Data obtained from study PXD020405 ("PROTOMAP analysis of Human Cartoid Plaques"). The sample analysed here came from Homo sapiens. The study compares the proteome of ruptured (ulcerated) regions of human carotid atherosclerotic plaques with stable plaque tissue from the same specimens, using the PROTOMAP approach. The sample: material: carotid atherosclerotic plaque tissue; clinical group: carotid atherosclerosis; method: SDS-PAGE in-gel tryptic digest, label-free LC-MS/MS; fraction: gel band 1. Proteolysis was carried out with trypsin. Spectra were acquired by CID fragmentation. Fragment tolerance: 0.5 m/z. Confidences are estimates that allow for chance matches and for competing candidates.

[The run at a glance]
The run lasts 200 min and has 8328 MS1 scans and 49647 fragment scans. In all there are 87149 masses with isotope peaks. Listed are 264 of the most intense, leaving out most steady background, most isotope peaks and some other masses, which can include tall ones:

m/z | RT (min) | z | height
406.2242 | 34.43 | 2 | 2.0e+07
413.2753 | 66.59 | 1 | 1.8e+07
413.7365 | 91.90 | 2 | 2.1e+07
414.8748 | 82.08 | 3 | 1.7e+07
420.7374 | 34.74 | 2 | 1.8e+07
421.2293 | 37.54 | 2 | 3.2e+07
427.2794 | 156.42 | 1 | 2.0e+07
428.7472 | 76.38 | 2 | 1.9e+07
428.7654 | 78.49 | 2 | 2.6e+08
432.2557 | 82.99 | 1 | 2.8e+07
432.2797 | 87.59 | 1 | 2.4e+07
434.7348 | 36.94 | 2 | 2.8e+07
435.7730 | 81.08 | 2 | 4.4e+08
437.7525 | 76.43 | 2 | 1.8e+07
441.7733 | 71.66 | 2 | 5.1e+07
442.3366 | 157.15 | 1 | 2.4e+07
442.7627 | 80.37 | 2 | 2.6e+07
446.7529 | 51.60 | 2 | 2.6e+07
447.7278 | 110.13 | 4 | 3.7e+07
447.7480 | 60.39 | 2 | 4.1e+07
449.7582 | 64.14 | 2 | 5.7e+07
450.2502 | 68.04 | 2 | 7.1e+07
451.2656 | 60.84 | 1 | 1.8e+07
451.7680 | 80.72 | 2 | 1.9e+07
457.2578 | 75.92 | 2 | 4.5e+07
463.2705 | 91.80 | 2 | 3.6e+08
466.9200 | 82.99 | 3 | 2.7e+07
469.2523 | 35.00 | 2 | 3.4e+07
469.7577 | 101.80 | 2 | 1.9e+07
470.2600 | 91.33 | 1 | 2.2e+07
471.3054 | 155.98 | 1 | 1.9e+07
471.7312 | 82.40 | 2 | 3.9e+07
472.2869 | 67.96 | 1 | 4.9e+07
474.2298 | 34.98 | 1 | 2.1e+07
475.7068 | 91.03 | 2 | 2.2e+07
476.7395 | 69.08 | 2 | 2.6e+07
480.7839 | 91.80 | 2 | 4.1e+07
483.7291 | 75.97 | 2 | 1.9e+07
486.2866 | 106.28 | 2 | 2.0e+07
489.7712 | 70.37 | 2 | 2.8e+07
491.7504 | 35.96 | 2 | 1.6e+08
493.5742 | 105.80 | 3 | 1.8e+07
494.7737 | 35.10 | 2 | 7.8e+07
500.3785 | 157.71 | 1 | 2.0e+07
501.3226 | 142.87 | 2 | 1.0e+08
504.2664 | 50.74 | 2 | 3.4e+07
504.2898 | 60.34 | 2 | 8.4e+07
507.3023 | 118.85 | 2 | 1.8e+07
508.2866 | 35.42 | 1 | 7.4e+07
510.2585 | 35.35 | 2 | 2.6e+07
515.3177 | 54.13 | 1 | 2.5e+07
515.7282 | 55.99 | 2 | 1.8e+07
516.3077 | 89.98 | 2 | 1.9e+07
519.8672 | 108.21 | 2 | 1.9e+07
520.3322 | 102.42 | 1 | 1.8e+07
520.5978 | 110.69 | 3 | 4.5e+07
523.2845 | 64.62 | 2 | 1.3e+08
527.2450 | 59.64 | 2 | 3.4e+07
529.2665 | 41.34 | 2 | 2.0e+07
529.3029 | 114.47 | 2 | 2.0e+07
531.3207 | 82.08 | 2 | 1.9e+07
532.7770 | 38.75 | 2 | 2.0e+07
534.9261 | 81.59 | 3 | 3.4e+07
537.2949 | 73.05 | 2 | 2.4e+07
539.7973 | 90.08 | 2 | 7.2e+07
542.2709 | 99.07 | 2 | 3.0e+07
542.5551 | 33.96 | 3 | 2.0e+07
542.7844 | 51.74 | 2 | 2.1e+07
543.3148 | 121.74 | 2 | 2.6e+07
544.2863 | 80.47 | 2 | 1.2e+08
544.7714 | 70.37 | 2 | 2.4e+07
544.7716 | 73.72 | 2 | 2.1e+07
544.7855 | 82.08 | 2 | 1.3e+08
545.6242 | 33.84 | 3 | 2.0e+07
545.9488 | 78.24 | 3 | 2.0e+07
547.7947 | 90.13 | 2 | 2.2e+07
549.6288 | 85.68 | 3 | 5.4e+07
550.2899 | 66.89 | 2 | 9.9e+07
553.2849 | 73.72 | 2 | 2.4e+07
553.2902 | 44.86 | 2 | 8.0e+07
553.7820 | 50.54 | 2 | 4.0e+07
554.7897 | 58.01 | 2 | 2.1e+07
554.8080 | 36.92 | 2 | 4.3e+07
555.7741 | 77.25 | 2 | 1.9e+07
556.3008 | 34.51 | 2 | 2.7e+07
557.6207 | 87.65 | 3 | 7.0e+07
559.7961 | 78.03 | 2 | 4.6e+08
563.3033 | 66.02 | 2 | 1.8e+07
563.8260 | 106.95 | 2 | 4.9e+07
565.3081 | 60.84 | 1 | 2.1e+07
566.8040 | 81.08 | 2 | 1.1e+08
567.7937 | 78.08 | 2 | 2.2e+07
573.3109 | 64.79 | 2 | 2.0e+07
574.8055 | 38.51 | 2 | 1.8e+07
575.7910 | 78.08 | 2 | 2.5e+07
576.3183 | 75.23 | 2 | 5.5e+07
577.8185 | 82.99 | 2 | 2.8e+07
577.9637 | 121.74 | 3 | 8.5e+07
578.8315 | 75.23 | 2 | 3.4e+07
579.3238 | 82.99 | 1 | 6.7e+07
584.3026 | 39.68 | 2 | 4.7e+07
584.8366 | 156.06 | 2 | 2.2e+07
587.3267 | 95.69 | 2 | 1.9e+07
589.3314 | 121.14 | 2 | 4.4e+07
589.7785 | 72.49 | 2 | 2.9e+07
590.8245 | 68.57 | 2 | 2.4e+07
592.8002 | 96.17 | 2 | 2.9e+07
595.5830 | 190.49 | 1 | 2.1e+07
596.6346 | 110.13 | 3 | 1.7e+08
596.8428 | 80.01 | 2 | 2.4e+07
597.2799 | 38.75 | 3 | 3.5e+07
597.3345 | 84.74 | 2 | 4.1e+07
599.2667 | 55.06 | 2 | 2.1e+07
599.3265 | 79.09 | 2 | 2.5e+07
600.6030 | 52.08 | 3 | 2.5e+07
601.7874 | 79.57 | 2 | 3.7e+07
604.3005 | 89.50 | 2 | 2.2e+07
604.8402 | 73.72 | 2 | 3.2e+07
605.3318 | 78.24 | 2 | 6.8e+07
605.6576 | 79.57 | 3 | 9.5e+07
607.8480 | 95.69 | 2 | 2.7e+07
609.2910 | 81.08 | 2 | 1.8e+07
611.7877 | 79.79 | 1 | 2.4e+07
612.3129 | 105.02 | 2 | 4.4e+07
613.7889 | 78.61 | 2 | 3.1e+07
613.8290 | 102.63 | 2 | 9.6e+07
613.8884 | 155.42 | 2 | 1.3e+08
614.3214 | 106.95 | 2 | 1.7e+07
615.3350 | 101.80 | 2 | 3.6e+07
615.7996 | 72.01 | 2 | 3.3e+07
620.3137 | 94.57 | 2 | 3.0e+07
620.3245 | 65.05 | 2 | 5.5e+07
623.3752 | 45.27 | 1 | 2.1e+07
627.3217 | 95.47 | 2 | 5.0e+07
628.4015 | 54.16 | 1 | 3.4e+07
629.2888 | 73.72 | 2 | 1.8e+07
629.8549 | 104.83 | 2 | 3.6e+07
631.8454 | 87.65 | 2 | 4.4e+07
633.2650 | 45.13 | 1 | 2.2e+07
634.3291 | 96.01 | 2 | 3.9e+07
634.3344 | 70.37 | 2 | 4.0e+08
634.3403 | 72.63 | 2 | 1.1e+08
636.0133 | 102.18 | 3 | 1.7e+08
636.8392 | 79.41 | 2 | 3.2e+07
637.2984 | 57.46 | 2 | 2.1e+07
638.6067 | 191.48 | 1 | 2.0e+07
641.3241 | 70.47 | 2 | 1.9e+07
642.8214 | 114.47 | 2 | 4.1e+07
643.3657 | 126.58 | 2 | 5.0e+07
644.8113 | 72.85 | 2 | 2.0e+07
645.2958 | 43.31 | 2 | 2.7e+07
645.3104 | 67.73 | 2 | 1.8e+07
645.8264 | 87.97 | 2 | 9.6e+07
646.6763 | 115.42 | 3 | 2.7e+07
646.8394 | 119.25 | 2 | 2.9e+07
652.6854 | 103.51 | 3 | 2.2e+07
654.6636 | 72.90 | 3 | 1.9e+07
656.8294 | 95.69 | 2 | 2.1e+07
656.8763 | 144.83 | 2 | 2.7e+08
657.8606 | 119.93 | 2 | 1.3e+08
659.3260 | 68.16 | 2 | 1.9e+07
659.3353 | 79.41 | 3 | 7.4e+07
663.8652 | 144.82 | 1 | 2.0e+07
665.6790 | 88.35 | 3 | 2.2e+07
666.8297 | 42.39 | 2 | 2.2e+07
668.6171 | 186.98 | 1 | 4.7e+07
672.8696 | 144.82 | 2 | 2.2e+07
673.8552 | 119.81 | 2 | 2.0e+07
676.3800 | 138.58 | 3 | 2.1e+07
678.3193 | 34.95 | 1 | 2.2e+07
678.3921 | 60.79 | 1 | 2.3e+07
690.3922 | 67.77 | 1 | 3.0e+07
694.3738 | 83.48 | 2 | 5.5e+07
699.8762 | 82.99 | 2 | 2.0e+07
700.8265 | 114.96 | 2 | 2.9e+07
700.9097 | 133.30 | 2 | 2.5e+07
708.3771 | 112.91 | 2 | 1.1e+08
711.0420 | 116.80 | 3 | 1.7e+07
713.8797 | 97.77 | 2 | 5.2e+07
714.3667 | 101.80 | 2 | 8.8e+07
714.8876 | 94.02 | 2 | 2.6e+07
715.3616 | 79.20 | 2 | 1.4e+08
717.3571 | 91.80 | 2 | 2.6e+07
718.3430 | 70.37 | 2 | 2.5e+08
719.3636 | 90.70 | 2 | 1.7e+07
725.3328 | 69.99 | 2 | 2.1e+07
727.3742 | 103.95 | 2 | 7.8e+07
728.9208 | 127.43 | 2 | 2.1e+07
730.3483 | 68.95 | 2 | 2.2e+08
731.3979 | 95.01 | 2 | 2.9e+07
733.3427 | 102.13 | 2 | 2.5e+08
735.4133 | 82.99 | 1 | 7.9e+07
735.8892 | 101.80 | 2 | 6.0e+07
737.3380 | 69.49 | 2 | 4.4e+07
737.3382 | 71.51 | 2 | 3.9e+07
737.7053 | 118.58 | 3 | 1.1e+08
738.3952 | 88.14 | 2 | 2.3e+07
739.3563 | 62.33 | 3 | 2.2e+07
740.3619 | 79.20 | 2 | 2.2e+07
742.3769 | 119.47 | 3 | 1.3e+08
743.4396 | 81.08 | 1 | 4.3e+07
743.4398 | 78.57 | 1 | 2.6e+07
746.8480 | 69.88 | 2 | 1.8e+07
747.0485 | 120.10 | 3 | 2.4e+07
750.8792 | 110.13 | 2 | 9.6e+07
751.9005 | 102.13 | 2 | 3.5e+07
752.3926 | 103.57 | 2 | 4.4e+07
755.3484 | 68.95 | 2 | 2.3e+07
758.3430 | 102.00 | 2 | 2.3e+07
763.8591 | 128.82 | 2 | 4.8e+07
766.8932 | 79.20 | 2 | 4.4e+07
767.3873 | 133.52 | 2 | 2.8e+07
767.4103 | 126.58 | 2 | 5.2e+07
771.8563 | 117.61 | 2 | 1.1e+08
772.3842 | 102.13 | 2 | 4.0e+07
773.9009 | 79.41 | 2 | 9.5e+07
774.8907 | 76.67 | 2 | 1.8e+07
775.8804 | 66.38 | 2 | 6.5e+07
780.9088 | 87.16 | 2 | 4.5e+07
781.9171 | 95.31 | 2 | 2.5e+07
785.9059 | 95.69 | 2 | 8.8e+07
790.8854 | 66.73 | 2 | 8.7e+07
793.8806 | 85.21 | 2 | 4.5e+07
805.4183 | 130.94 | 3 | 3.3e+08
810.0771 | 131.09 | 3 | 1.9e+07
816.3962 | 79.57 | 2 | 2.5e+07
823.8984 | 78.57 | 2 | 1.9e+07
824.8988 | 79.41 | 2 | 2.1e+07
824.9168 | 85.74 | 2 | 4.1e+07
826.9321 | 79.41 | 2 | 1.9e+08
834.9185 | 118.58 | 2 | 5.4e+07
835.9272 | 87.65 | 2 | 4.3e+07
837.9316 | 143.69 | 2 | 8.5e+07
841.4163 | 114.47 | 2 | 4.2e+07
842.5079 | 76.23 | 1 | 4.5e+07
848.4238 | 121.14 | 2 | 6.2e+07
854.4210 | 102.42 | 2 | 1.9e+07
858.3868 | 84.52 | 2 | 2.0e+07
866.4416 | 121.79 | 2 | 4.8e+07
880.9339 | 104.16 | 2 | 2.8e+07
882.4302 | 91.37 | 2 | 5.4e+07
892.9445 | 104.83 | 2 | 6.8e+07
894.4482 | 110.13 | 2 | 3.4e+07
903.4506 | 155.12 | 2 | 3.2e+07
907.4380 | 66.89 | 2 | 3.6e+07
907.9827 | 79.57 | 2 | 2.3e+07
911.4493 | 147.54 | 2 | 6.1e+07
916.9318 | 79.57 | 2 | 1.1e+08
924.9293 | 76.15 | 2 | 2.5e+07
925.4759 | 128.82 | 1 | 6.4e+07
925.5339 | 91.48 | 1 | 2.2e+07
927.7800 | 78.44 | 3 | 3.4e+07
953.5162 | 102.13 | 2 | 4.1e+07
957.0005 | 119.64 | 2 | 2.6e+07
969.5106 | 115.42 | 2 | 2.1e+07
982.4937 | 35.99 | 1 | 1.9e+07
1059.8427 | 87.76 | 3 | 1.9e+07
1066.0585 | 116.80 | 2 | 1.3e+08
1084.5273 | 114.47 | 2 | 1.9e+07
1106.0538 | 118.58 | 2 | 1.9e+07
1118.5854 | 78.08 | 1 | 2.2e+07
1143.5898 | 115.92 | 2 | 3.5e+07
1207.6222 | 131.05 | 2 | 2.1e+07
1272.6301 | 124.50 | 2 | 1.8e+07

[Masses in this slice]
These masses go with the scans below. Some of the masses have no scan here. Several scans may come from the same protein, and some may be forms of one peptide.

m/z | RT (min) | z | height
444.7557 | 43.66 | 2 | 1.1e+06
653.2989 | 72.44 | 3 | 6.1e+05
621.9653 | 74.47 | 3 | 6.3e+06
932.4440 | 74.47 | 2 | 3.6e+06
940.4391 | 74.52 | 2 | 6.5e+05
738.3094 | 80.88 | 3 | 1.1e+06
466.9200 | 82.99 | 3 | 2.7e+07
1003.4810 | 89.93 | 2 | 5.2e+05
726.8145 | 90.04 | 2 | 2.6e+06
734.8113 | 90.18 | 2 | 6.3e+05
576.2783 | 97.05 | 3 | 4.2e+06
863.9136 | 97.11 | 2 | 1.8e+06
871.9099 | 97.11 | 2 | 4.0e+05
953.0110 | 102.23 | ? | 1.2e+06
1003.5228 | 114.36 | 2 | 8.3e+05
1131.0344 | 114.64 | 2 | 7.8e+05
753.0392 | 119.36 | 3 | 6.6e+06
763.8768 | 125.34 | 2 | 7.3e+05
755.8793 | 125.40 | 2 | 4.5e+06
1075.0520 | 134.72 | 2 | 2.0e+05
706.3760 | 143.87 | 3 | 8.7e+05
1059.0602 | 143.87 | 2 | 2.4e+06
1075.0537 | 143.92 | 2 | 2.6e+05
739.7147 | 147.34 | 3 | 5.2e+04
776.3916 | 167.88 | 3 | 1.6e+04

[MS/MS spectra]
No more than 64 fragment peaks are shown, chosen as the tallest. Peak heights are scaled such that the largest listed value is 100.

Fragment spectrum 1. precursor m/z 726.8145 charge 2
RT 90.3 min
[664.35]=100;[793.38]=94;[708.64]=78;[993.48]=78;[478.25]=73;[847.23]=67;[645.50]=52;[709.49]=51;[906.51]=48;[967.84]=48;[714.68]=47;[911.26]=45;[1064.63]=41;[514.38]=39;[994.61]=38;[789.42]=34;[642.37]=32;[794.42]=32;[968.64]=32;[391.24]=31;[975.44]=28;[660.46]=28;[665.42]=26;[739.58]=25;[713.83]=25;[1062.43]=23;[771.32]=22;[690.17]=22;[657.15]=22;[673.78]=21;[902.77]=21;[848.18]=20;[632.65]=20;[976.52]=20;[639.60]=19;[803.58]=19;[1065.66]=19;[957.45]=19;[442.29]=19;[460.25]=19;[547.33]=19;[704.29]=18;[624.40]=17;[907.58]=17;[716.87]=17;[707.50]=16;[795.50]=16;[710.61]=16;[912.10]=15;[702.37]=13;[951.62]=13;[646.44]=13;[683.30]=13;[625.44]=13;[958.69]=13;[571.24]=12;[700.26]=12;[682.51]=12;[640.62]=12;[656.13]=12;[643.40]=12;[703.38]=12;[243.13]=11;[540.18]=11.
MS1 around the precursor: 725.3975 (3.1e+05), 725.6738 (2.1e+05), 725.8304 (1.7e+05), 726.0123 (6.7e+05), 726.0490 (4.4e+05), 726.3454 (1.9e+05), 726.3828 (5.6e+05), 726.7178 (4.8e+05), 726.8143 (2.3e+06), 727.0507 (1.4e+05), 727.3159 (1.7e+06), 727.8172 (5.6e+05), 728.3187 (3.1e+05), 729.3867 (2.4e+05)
Shortlist:
- DGSEASLEWSSER (prob. 99%)
From: Laminin subunit gamma-1 (LAMC1, P11047)
Fragment ions: 391.24 [y3], 442.29 [b5-H2O], 460.25 [b5], 478.25 [y4], 547.33 [b6], 660.46 [b7 or y12-H2O++], 664.35 [y5], 665.42 [y5 isotope], 771.32 [b8-H2O], 789.42 [b8], 793.38 [y6], 794.42 [y6 isotope], 906.51 [y7], 907.58 [y7 isotope], 957.45 [b9-H2O], 975.44 [b9], 993.48 [y8], 994.61 [y8 isotope], 1062.43 [b10], 1064.63 [y9], 1065.66 [y9 isotope]

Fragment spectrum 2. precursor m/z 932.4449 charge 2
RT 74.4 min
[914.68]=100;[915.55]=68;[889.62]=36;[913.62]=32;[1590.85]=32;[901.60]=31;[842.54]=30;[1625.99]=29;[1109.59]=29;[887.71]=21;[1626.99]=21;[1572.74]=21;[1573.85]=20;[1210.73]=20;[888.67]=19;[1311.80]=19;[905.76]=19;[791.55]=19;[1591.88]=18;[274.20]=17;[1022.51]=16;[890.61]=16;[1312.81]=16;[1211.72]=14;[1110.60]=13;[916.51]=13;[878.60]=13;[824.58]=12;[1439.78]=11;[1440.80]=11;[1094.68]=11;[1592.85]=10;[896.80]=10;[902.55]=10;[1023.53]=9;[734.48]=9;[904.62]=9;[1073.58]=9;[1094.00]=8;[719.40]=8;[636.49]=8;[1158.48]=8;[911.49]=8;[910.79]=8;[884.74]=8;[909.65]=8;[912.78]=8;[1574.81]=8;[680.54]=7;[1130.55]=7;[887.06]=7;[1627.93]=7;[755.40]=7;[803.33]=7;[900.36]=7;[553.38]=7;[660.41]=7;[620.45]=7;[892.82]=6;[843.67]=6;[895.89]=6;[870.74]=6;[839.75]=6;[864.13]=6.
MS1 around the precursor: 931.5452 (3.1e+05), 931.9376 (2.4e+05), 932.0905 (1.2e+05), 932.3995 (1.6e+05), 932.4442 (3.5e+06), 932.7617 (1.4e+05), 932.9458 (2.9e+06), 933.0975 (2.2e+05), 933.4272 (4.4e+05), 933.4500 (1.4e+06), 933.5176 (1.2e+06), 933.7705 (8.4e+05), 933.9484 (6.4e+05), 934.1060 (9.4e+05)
Shortlist:
- HTSVQTTSSGSGPFTDVR (prob. 99%)
From: Fibronectin (FN1, P02751)
Fragment ions: 274.20 [y2], 553.38 [b5], 620.45 [y5-NH3], 636.49 [b6-H2O], 734.48 [y6], 755.40 [b7], 791.55 [y7], 824.58 [b8-H2O], 842.54 [b8], 843.67 [b8 isotope], 864.13 [y17++], 878.60 [y8], 901.60 [a9], 911.49 [b9-H2O], 1022.51 [y10], 1023.53 [y10 isotope], 1073.58 [b11], 1109.59 [y11], 1110.60 [y11 isotope], 1130.55 [b12], 1210.73 [y12], 1211.72 [y12 isotope], 1311.80 [y13], 1312.81 [y13 isotope], 1439.78 [y14], 1440.80 [y14 isotope], 1572.74 [b16-H2O], 1590.85 [b16], 1591.88 [b16 isotope], 1625.99 [y16], 1626.99 [y16 isotope]

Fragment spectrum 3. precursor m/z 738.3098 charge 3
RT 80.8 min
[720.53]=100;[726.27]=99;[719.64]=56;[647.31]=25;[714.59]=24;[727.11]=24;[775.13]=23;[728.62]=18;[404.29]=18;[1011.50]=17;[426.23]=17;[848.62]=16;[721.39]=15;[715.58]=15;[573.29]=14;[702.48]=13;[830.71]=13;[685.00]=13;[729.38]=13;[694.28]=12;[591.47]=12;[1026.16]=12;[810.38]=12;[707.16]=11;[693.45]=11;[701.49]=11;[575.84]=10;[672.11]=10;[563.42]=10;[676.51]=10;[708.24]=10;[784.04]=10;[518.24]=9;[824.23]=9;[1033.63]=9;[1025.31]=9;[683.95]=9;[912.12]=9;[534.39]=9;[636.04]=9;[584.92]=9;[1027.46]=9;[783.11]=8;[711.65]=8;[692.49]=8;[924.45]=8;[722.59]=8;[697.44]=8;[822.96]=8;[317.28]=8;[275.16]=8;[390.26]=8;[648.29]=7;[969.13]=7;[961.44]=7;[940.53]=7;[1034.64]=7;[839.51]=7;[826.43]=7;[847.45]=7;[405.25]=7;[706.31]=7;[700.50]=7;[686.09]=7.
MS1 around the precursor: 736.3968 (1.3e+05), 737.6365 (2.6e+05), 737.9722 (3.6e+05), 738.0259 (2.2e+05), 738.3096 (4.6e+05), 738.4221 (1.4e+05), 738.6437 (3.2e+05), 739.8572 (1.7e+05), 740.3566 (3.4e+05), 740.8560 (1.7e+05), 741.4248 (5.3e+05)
Shortlist:
- QDGHLW[+15.9949]C[+57.0215]STTSNYEQDQK (prob. 55%)
- QDGH[+15.9949]LWC[+57.0215]STTSNYEQDQK (prob. 15%)
The fragments leave the site open.
From: Fibronectin (FN1, P02751), if the peptide is right
Fragment ions under the best match: 275.16 [y2], 390.26 [y3], 518.24 [y4], 647.31 [y5], 648.29 [y5 isotope], 693.45 [b12-H2O++], 702.48 [b12++], 784.04 [b13++], 810.38 [y6], 822.96 [y13-H2O++], 839.51 [b14-H2O++], 848.62 [b14++], 924.45 [y7], 1011.50 [y8]

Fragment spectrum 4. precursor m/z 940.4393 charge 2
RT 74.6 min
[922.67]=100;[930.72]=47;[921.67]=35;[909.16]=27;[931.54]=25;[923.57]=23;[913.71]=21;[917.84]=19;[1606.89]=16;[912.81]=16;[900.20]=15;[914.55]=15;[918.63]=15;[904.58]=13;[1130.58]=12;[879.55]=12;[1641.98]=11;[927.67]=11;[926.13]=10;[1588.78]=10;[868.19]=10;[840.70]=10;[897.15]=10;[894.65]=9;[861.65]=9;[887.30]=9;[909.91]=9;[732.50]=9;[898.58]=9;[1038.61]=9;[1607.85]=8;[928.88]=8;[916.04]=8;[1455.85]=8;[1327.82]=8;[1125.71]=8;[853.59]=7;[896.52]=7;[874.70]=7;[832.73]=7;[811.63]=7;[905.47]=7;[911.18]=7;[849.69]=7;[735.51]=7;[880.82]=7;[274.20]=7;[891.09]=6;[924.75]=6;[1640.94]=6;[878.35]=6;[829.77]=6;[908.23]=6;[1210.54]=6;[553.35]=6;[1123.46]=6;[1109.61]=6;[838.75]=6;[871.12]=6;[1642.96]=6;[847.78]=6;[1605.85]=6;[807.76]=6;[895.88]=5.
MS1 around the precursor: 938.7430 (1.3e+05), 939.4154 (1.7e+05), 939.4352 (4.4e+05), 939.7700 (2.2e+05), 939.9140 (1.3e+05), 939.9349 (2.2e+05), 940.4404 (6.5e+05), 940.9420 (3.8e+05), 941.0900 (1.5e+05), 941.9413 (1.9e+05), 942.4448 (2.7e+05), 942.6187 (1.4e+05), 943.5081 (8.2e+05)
Against scan 2, this peptide measures about 15.99 Da heavier. Recurring here: scan 2's b5, b12 and y2. Shifted by that mass: scan 2's b16 to 1606.89, y7 to 807.76, y8 to 894.65, y10 to 1038.61, y11 to 1125.71.
Shortlist:
- HTSVQTTSSGSGP[+15.9949]FTDVR (prob. 65%)
From: Fibronectin (FN1, P02751), if the peptide is right
Fragment ions: 274.20 [y2], 553.35 [b5], 732.50 [y6-H2O], 807.76 [y7], 853.59 [b17++], 894.65 [y8], 1038.61 [y10], 1125.71 [y11], 1130.58 [b12], 1327.82 [y13], 1455.85 [y14], 1588.78 [b16-H2O], 1606.89 [b16], 1607.85 [b16 isotope], 1641.98 [y16], 1642.96 [y16 isotope]

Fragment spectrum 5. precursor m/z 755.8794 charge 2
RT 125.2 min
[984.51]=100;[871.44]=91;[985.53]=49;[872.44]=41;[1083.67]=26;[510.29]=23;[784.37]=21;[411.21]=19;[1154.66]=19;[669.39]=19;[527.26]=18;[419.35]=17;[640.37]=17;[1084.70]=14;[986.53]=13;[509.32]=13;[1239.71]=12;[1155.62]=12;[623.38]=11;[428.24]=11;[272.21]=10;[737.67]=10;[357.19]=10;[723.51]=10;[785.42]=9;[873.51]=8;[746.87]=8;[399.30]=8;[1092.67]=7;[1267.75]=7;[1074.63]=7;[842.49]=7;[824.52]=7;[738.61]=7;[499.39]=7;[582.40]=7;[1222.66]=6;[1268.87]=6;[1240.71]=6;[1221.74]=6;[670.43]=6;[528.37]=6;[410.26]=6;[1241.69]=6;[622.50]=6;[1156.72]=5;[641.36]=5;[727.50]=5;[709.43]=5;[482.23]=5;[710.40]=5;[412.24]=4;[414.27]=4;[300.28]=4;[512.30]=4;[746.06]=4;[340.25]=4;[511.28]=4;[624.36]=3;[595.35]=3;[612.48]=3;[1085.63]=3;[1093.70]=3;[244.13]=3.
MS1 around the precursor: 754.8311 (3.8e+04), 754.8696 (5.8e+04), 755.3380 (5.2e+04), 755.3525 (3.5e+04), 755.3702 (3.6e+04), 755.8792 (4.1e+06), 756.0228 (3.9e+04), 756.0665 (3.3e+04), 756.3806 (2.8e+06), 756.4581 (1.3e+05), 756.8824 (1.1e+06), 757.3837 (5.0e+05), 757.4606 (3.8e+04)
Shortlist:
- QDIAVISDSYFPR (prob. 99%)
From: Laminin subunit gamma-1 (LAMC1, P11047)
Fragment ions: 244.13 [b2], 272.21 [y2], 340.25 [b3-NH3], 357.19 [b3], 410.26 [b4-H2O], 411.21 [b4-NH3], 412.24 [b4-NH3 isotope], 419.35 [y3], 428.24 [b4], 499.39 [a5], 509.32 [b5-H2O], 510.29 [b5-NH3], 511.28 [b5-NH3 isotope], 527.26 [b5], 528.37 [b5 isotope], 582.40 [y4], 612.48 [a6], 622.50 [b6-H2O], 623.38 [b6-NH3], 624.36 [b6-NH3 isotope], 640.37 [b6], 641.36 [b6 isotope], 669.39 [y5], 670.43 [y5 isotope], 709.43 [b7-H2O], 727.50 [b7], 746.87 [precursor-H2O++], 784.37 [y6], 785.42 [y6 isotope], 824.52 [b8-H2O], 842.49 [b8], 871.44 [y7], 872.44 [y7 isotope], 984.51 [y8], 985.53 [y8 isotope], 1074.63 [b10-H2O], 1083.67 [y9], 1084.70 [y9 isotope], 1092.67 [b10], 1093.70 [b10 isotope], 1154.66 [y10], 1155.62 [y10 isotope], 1221.74 [b11-H2O], 1222.66 [b11-NH3], 1239.71 [b11], 1240.71 [b11 isotope], 1267.75 [y11], 1268.87 [y11 isotope]

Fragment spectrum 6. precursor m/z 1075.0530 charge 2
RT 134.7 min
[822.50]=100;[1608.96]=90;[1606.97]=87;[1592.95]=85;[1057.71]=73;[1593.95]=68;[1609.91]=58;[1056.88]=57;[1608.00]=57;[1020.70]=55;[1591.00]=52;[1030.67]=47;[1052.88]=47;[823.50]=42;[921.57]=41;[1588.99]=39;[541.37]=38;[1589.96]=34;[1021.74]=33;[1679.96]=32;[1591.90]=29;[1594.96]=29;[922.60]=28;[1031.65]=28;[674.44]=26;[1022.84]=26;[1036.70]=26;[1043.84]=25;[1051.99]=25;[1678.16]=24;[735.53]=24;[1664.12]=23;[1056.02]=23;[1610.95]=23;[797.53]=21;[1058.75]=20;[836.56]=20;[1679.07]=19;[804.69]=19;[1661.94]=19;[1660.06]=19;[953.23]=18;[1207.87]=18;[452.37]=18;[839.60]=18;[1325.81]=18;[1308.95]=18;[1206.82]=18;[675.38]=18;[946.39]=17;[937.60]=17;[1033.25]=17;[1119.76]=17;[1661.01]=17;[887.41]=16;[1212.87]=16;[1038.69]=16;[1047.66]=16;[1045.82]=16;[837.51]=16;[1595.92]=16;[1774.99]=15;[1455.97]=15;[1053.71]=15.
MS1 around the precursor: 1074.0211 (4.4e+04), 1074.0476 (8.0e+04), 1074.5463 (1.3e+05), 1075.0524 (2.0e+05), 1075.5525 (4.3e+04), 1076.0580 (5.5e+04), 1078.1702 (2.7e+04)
Shortlist:
- EINLAP[+15.9949]DSSSVVVSGLM[+15.9949]VATK (prob. 35%)
From: Fibronectin (FN1, P02751), if the peptide is right
Fragment ions: 452.37 [b4-H2O], 541.37 [b5], 735.53 [y7], 822.50 [y8], 823.50 [y8 isotope], 839.60 [b8-NH3], 921.57 [y9], 922.60 [y9 isotope], 1020.70 [y10], 1021.74 [y10 isotope], 1030.67 [b10], 1031.65 [b10 isotope], 1119.76 [y11], 1206.82 [y12], 1608.96 [y16], 1609.91 [y16 isotope], 1661.94 [y17-H2O], 1679.96 [y17], 1774.99 [y18-H2O]

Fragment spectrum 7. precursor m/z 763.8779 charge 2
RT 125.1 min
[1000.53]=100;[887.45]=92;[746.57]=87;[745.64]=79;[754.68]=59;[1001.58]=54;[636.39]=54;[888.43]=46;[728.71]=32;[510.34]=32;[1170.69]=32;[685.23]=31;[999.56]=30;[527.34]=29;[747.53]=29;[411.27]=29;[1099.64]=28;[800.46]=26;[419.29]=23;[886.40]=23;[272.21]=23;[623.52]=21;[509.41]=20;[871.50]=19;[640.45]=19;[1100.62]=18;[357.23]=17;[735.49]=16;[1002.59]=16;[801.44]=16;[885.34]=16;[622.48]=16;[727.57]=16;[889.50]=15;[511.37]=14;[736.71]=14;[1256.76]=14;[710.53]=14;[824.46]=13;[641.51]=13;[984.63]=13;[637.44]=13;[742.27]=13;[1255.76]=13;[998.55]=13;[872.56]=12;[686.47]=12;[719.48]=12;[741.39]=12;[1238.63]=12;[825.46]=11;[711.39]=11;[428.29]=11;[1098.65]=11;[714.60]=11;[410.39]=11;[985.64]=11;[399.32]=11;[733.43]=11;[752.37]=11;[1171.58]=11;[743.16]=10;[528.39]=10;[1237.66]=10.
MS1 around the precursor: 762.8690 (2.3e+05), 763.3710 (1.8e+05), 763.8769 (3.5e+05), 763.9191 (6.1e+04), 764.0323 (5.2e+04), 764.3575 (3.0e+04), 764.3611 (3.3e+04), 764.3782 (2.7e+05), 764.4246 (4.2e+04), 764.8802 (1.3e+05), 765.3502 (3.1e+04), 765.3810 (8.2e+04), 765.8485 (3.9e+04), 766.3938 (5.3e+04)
Shortlist: no confident match

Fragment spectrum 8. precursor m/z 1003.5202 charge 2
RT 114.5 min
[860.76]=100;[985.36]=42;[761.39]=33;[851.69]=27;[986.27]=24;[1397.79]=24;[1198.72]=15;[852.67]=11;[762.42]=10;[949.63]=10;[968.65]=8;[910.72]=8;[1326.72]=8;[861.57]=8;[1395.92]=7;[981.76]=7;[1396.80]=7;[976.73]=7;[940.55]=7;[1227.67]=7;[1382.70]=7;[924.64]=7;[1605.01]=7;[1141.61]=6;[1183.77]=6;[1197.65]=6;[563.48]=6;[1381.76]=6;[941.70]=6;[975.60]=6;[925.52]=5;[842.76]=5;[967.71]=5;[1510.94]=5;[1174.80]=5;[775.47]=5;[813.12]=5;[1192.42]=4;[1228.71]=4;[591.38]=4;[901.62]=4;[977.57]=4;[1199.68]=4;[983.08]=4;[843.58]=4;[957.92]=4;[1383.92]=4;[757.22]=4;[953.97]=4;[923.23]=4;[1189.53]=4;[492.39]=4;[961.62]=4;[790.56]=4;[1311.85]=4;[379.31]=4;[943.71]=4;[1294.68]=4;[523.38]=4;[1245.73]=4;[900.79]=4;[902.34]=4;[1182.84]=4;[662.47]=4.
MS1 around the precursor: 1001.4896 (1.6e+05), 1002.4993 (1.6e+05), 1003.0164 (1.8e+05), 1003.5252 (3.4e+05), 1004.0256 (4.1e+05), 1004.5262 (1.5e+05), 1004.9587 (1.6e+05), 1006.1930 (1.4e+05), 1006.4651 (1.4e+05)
Shortlist: unidentified

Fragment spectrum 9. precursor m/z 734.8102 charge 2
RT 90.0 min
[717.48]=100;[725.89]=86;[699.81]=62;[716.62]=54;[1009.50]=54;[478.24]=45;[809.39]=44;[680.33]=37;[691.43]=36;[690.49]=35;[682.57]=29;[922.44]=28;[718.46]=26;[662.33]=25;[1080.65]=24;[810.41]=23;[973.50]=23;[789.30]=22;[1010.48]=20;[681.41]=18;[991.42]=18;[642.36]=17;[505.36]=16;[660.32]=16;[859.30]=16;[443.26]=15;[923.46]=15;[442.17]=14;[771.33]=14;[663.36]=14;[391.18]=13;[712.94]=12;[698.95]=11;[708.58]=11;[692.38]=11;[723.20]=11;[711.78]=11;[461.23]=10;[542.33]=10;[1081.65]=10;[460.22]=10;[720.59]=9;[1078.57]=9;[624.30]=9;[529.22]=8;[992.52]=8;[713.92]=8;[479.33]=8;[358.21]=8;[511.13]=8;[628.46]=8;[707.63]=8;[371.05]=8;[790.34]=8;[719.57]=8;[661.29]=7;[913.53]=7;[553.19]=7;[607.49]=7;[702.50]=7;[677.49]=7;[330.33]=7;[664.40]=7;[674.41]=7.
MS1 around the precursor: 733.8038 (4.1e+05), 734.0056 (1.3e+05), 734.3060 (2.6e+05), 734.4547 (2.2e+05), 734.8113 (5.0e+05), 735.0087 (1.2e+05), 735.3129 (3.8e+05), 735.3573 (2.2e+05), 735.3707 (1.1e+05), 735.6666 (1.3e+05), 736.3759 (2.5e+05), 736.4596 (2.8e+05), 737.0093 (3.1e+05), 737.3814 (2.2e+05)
Against scan 1, the neutral mass is about 15.99 Da heavier. The peaks in common include that scan's b5, b8, y3 and y4. Moved by the same mass: scan 1's b9 to 991.42, b10 to 1078.57, y5 to 680.33, y6 to 809.39, y7 to 922.44.
Shortlist:
- DGSEASLEW[+15.9949]SSER (prob. 90%)
From: Laminin subunit gamma-1 (LAMC1, P11047)
Fragment ions: 371.05 [b4-H2O], 391.18 [y3], 442.17 [b5-H2O], 460.22 [b5], 461.23 [y4-NH3], 478.24 [y4], 479.33 [y4 isotope], 505.36 [y8++], 529.22 [b6-H2O], 642.36 [b7-H2O], 660.32 [b7], 661.29 [b7 isotope], 662.33 [y5-H2O], 663.36 [y5-H2O isotope], 677.49 [y12++], 680.33 [y5], 681.41 [y5 isotope], 725.89 [precursor-H2O++], 771.33 [b8-H2O], 789.30 [b8], 790.34 [b8 isotope], 809.39 [y6], 810.41 [y6 isotope], 922.44 [y7], 923.46 [y7 isotope], 973.50 [b9-H2O], 991.42 [b9], 992.52 [b9 isotope], 1009.50 [y8], 1010.48 [y8 isotope], 1078.57 [b10], 1080.65 [y9], 1081.65 [y9 isotope]

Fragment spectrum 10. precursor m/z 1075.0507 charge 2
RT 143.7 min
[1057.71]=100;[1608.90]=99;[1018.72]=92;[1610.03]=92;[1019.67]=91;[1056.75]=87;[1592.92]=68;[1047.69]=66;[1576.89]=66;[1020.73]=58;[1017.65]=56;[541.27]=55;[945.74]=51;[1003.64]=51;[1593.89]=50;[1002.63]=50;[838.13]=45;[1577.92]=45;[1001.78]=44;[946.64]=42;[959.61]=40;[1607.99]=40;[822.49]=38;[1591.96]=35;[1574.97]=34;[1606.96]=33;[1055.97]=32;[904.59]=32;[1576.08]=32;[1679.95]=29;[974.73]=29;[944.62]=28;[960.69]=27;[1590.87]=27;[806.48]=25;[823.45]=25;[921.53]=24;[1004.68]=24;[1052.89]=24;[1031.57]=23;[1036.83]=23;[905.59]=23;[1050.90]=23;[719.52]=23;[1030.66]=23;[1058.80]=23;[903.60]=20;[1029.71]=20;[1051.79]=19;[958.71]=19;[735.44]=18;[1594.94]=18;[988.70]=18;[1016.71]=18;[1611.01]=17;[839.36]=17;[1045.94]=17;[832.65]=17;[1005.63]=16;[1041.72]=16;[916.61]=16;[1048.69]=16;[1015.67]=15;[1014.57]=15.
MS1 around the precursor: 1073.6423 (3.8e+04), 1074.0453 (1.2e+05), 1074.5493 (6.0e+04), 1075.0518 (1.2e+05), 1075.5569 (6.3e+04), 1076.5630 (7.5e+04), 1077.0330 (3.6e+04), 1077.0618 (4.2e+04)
Shortlist:
- EINLAP[+15.9949]DSSSVVVSGLM[+15.9949]VATK (prob. 35%)
From: Fibronectin (FN1, P02751), if the peptide is right
Fragment ions: 541.27 [b5], 735.44 [y7], 822.49 [y8], 823.45 [y8 isotope], 903.60 [y9-H2O], 921.53 [y9], 1030.66 [b10], 1590.87 [y16-H2O], 1608.90 [y16], 1610.03 [y16 isotope], 1679.95 [y17]

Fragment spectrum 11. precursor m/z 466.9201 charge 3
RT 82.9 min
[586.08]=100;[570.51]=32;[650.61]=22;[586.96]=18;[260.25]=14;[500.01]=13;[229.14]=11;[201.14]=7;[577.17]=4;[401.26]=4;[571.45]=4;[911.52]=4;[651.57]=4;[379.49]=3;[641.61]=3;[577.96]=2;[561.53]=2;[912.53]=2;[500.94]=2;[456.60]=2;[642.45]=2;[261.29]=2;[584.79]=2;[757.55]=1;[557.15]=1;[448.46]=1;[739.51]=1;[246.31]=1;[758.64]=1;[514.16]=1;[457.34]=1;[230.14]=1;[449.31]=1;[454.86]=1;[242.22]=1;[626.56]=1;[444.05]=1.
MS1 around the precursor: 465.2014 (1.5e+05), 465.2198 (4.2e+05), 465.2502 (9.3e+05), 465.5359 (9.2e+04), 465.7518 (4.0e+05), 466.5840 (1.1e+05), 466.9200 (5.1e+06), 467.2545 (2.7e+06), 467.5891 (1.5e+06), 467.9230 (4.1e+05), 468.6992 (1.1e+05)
Shortlist:
- VEGDLKGPEVDIK (prob. 30%)
From: Neuroblast differentiation-associated protein AHNAK (AHNAK, Q09666), if the peptide is right
Fragment ions: 229.14 [b2], 260.25 [y2], 379.49 [y7++], 401.26 [b4], 500.01 [y9++], 570.51 [b11++], 586.08 [y11++], 641.61 [y12-H2O++], 650.61 [y12++]

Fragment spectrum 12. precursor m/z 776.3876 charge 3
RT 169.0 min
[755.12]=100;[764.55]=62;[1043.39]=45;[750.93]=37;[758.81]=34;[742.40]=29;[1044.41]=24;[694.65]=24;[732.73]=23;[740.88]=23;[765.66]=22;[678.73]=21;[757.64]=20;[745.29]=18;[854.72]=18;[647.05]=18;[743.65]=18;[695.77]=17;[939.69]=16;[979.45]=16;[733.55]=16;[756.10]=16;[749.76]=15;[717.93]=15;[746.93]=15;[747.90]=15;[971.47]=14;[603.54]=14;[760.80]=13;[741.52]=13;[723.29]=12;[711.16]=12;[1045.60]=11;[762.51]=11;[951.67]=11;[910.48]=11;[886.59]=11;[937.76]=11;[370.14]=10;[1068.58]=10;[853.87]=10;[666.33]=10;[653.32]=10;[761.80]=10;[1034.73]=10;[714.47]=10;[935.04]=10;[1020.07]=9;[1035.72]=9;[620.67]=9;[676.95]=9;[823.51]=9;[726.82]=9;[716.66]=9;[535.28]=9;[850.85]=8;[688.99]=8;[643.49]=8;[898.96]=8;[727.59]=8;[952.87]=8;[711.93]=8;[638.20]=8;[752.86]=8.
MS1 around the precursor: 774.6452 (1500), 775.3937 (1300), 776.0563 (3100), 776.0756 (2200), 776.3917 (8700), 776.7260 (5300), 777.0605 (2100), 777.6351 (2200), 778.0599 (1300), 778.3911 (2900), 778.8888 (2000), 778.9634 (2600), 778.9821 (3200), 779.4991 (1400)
Shortlist:
- LQGAHLTSILSHEEQM[+15.9949]FVNR isolated at M+1 (prob. 40%)
- LQ[+0.9840]GAHLTSILSHEEQM[+15.9949]FVNR (prob. 20%)
- LQGAHLTSILSHEEQ[+0.9840]M[+15.9949]FVNR (prob. 10%)
From: Versican core protein (VCAN, P13611), if the peptide is right
Fragment ions under the best match: 370.14 [b4 or y3-H2O], 535.28 [y4], 758.81 [b14++], 853.87 [y14++], 910.48 [y15++], 1043.39 [y18++], 1068.58 [y8]

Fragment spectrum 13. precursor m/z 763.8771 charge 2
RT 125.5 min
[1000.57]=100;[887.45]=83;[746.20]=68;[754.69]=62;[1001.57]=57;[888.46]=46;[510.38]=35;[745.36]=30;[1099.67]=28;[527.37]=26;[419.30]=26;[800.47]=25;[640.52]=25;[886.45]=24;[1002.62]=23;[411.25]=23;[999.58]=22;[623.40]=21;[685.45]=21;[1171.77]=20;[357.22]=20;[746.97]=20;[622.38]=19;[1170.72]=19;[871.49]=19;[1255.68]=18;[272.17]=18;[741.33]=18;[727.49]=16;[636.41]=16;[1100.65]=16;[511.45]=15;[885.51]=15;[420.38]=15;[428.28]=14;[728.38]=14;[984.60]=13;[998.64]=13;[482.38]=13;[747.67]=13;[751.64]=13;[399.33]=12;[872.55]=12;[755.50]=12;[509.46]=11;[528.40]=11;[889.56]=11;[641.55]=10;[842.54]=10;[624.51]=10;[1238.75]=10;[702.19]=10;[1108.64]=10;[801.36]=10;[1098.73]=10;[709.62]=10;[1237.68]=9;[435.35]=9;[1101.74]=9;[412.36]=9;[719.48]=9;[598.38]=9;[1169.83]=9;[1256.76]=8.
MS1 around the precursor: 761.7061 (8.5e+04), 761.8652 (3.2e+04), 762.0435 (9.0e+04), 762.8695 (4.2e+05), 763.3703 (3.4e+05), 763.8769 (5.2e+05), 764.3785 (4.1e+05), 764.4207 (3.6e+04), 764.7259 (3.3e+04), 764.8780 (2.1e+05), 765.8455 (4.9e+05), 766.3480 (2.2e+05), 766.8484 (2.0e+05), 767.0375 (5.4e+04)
Shortlist: no reliable match

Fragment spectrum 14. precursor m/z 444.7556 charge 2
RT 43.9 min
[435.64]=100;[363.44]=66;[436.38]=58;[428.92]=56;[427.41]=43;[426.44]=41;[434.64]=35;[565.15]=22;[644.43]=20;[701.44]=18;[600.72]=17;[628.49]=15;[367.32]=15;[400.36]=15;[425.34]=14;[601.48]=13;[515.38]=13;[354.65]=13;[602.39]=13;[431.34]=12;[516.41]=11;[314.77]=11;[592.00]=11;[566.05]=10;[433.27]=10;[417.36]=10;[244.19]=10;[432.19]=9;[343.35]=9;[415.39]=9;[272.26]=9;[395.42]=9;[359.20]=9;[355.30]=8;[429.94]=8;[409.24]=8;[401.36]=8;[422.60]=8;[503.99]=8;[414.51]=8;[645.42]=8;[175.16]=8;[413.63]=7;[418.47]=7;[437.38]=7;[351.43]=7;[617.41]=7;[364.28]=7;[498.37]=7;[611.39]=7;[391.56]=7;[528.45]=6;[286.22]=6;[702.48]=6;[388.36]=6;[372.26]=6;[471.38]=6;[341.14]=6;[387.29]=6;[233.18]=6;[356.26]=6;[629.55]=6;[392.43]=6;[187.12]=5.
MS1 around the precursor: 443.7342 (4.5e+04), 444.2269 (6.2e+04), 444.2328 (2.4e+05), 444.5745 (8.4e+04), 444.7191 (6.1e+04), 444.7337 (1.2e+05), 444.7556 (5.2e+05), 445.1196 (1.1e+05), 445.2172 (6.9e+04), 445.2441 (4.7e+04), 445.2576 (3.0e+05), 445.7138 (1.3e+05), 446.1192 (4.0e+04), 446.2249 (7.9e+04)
Shortlist:
- YPIRAP[+15.9949]R (prob. 70%)
From: Versican core protein (VCAN, P13611), if the peptide is right
Fragment ions: 175.16 [y1], 233.18 [a2], 314.77 [y5++], 359.20 [y3], 363.44 [y6++], 435.64 [precursor-H2O++], 498.37 [y4-NH3], 515.38 [y4], 611.39 [y5-NH3], 628.49 [y5], 629.55 [y5 isotope]

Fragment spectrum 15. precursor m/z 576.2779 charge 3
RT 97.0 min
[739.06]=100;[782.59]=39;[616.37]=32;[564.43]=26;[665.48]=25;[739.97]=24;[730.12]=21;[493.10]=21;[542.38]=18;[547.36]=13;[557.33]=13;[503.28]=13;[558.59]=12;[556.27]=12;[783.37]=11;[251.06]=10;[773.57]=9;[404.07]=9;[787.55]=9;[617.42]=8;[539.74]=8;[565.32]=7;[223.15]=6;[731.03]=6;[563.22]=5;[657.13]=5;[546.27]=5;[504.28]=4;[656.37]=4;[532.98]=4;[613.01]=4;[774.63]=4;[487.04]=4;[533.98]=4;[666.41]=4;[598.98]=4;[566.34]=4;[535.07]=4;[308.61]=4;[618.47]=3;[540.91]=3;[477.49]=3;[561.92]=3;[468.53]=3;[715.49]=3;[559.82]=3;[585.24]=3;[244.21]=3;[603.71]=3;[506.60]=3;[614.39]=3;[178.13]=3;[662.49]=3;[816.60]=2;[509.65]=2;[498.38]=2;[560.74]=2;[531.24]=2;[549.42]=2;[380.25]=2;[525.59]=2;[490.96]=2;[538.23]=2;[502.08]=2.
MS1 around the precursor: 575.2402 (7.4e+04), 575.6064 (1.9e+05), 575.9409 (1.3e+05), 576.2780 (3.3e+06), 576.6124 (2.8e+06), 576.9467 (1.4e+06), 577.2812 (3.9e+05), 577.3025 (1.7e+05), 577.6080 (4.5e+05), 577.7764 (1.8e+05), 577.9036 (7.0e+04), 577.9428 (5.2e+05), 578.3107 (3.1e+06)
Shortlist:
- YSFC[+57.0215]TDHTVLVQTR (prob. 99%)
From: Fibronectin (FN1, P02751)
Fragment ions: 223.15 [a2], 251.06 [b2], 404.07 [y3], 493.10 [y12+++], 503.28 [y4], 504.28 [y4 isotope], 547.36 [b9-H2O++], 556.27 [b9++], 616.37 [y5], 617.42 [y5 isotope], 665.48 [y11++], 715.49 [y6], 739.06 [y12++], 773.57 [y13-H2O++], 782.59 [y13++]

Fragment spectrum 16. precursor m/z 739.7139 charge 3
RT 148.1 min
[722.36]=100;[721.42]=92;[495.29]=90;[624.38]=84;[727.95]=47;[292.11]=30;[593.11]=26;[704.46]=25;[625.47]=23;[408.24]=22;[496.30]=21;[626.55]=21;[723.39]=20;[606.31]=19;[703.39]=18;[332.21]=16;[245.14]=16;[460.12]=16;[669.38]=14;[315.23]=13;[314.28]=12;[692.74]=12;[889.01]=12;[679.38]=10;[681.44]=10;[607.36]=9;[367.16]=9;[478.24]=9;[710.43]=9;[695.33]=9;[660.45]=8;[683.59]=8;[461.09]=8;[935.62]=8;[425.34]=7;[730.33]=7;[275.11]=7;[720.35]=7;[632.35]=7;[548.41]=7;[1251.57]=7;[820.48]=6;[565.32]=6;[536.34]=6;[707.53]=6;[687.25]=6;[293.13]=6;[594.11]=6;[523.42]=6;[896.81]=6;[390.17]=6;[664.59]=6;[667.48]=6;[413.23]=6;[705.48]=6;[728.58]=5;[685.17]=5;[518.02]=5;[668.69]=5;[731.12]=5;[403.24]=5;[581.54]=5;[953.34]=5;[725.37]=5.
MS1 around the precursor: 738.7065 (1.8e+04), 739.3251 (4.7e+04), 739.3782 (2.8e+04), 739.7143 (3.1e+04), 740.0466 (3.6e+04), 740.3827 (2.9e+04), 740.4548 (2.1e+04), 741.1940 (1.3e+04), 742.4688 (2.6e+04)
Shortlist: not identified

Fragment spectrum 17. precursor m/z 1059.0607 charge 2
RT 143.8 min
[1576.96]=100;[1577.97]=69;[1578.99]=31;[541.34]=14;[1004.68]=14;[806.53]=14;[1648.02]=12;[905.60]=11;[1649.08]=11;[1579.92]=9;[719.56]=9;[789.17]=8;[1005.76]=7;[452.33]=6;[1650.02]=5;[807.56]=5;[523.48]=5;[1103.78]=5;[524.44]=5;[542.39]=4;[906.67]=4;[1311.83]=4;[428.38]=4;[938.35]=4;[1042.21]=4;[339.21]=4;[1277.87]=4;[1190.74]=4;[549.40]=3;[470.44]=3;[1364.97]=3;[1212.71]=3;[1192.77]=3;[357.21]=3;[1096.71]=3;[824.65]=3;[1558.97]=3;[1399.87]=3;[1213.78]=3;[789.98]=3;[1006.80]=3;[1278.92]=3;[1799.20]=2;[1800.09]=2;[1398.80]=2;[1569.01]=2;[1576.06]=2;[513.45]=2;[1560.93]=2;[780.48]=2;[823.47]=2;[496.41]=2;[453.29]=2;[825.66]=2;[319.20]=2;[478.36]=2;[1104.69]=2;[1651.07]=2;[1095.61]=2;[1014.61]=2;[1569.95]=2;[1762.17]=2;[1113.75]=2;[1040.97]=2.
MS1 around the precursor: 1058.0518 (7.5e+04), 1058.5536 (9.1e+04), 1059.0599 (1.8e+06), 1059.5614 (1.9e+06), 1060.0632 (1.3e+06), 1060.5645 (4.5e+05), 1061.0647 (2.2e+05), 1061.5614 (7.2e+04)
Shortlist:
- EINLAPDSSSVVVSGLMVATK (prob. 99%)
From: Fibronectin (FN1, P02751)
Fragment ions: 339.21 [b3-H2O], 357.21 [b3], 452.33 [b4-H2O], 470.44 [b4], 513.45 [a5], 523.48 [b5-H2O], 541.34 [b5], 542.39 [b5 isotope], 549.40 [y5], 719.56 [y7], 789.17 [y16++], 806.53 [y8], 807.56 [y8 isotope], 823.47 [b8-NH3], 824.65 [y17++], 905.60 [y9], 906.67 [y9 isotope], 938.35 [y19++], 1004.68 [y10], 1005.76 [y10 isotope], 1014.61 [b10], 1095.61 [b11-H2O], 1096.71 [b11-NH3], 1103.78 [y11], 1104.69 [y11 isotope], 1113.75 [b11], 1190.74 [y12], 1212.71 [b12], 1213.78 [b12 isotope], 1277.87 [y13], 1278.92 [y13 isotope], 1311.83 [b13], 1364.97 [y14], 1398.80 [b14], 1558.97 [y16-H2O], 1569.01 [b16], 1569.95 [b16 isotope], 1576.96 [y16], 1577.97 [y16 isotope], 1648.02 [y17], 1649.08 [y17 isotope]

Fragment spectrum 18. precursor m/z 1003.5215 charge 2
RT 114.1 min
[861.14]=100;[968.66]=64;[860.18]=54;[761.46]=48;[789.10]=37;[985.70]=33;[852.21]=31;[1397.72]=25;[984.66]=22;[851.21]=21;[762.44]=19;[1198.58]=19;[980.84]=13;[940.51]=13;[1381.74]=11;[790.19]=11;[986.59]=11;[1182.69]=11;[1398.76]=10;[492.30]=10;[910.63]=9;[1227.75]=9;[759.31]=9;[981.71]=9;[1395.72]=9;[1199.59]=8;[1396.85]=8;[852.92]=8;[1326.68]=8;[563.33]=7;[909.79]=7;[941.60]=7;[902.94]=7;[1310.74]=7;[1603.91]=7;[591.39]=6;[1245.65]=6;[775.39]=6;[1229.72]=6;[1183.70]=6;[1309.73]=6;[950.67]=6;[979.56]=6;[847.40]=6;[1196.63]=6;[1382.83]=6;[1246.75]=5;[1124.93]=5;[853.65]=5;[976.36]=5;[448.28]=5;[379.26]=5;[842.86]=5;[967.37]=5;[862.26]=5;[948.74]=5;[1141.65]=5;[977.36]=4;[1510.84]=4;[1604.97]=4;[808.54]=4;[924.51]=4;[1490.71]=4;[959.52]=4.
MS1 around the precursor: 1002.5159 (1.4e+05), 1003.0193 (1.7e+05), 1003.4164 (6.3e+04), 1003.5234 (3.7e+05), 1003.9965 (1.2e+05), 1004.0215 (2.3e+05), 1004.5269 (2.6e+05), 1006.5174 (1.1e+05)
Shortlist: no confident match

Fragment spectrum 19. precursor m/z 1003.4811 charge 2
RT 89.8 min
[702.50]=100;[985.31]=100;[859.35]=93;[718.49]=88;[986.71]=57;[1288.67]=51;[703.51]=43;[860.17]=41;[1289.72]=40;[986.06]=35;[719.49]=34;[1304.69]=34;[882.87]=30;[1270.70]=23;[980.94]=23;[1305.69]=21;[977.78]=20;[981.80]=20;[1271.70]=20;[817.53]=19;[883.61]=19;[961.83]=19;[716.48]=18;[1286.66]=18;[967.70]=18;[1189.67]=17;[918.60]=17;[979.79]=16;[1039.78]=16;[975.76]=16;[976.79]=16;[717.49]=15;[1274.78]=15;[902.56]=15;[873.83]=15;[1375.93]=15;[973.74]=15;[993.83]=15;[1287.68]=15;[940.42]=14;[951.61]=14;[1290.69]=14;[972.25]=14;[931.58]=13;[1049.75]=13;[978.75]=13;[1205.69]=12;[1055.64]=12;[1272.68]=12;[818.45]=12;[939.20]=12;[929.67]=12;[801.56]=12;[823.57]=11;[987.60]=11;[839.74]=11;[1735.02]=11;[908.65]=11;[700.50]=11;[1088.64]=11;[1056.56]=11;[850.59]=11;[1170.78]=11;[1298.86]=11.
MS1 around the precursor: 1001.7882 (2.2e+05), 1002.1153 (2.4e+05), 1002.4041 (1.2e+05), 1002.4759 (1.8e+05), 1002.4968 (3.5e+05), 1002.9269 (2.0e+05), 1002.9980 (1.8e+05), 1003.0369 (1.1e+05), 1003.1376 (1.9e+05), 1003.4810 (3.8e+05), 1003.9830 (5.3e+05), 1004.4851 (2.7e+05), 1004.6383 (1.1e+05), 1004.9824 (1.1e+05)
Shortlist:
- IQSTYDQDHTVP[+15.9949]AYVPR (prob. 55%)
- IQSTYDQDHTVPAYVP[+15.9949]R (prob. 15%)
The fragments leave the site open.
From: Target of Nesh-SH3 (ABI3BP, Q7Z7G0), if the peptide is right
Fragment ions under the best match: 700.50 [y6-H2O], 718.49 [y6], 719.49 [y6 isotope], 817.53 [y7], 839.74 [y14++], 882.87 [y15++], 918.60 [y8], 951.61 [b8], 1055.64 [y9], 1088.64 [b9], 1170.78 [y10], 1189.67 [b10], 1270.70 [b11-H2O], 1271.70 [b11-H2O isotope], 1288.67 [b11], 1289.72 [b11 isotope], 1298.86 [y11], 1735.02 [b15]

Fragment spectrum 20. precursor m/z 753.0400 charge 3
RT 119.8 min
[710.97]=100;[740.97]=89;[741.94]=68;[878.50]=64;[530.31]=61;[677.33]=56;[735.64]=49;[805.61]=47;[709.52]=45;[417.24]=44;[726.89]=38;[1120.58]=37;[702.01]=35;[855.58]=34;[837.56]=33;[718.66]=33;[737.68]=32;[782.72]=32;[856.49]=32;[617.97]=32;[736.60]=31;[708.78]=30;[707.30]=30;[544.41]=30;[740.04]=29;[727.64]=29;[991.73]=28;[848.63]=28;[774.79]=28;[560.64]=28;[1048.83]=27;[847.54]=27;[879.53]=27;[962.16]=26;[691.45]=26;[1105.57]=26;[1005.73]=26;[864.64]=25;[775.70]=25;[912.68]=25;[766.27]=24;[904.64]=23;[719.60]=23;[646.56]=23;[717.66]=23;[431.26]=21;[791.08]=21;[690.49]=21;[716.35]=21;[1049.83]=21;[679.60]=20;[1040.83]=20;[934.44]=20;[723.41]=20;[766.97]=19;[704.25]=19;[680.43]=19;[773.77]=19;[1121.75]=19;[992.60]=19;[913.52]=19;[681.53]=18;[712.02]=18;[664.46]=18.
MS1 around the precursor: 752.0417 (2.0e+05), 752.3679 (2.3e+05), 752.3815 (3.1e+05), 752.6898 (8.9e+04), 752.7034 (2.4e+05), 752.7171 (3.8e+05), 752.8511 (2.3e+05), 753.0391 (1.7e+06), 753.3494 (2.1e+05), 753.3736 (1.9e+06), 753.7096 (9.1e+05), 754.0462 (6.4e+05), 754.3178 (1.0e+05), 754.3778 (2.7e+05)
Shortlist: none found

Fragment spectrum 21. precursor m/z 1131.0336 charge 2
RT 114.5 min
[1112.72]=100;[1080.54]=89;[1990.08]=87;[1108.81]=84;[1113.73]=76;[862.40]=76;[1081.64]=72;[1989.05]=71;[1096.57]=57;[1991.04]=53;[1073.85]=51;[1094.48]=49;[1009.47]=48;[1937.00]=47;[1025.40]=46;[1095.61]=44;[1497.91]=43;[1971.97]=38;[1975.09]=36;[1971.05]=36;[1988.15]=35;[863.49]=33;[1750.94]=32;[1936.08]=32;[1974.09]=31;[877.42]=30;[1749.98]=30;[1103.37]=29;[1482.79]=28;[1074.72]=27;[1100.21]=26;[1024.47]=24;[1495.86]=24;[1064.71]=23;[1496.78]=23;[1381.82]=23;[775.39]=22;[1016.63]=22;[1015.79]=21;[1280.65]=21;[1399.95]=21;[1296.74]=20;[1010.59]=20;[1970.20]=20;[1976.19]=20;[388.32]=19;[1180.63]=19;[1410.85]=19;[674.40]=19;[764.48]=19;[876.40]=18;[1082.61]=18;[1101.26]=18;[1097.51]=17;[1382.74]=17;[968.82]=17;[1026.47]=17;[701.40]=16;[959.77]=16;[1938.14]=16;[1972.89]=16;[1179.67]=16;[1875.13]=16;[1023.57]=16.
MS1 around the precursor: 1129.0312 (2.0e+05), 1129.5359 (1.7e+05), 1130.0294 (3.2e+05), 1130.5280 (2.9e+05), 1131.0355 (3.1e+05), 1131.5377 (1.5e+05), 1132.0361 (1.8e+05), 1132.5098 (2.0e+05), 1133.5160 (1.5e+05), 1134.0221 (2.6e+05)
Shortlist: no reliable match

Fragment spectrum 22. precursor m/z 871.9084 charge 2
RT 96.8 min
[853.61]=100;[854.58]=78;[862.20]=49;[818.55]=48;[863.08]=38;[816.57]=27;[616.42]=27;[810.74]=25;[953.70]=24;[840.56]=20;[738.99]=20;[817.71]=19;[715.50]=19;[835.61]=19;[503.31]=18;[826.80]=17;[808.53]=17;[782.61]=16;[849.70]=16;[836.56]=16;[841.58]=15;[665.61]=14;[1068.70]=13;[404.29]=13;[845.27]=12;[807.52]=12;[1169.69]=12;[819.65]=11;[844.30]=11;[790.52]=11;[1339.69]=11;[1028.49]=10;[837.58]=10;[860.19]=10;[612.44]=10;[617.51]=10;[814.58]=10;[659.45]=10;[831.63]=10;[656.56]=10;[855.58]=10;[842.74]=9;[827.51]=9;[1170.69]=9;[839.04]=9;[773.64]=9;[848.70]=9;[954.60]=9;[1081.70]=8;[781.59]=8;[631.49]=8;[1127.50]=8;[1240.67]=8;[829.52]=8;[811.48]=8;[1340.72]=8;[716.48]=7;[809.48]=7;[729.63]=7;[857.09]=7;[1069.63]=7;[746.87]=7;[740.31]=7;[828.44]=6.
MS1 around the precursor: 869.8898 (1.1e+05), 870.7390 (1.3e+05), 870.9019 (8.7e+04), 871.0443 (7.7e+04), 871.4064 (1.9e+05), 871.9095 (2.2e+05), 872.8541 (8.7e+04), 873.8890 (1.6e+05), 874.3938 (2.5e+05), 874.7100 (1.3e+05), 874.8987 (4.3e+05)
Shortlist: no confident match

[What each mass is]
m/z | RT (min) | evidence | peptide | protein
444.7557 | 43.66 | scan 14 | YPIRAP[+15.9949]R (uncertain) | VCAN, if the peptide is right
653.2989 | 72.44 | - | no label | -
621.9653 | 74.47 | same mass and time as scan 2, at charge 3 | HTSVQTTSSGSGPFTDVR | FN1
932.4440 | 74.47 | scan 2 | HTSVQTTSSGSGPFTDVR | FN1
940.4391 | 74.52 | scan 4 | HTSVQTTSSGSGP[+15.9949]FTDVR (uncertain) | FN1, if the peptide is right
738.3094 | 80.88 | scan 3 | QDGHLW[+15.9949]C[+57.0215]STTSNYEQDQK (uncertain) | FN1, if the peptide is right
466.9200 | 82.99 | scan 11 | VEGDLKGPEVDIK (only a guess) | AHNAK, if the peptide is right
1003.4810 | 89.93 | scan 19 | IQSTYDQDHTVP[+15.9949]AYVPR (uncertain) | ABI3BP, if the peptide is right
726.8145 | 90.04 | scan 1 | DGSEASLEWSSER | LAMC1
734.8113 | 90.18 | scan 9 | DGSEASLEW[+15.9949]SSER | LAMC1
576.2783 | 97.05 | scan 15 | YSFC[+57.0215]TDHTVLVQTR | FN1
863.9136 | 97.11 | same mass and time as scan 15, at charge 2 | YSFC[+57.0215]TDHTVLVQTR | FN1
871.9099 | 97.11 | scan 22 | no label | -
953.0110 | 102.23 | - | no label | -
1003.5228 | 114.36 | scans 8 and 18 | no label | -
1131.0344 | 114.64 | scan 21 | no label | -
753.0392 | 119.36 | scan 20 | no label | -
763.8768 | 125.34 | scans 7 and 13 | no label | -
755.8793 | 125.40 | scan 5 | QDIAVISDSYFPR | LAMC1
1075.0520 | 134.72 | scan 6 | EINLAP[+15.9949]DSSSVVVSGLM[+15.9949]VATK (only a guess) | FN1, if the peptide is right
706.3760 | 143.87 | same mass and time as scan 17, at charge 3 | EINLAPDSSSVVVSGLMVATK | FN1
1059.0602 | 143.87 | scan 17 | EINLAPDSSSVVVSGLMVATK | FN1
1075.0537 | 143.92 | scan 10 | EINLAP[+15.9949]DSSSVVVSGLM[+15.9949]VATK (only a guess) | FN1, if the peptide is right
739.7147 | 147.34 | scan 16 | no label | -
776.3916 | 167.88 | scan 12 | LQGAHLTSILSHEEQM[+15.9949]FVNR isolated at M+1 (only a guess) | VCAN, if the peptide is right

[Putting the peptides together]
- Scans 1, 5 and 9: 2 peptides of Laminin subunit gamma-1 (LAMC1, P11047). These scans cover residues 532-557 of its 1609 residues.
- Scans 2, 15 and 17: 3 peptides of Fibronectin (FN1, P02751). These scans cover residues 273-290, 398-411 and 1858-1878 of its 2477 residues. Scans 3, 4, 6 and 10 may belong here too.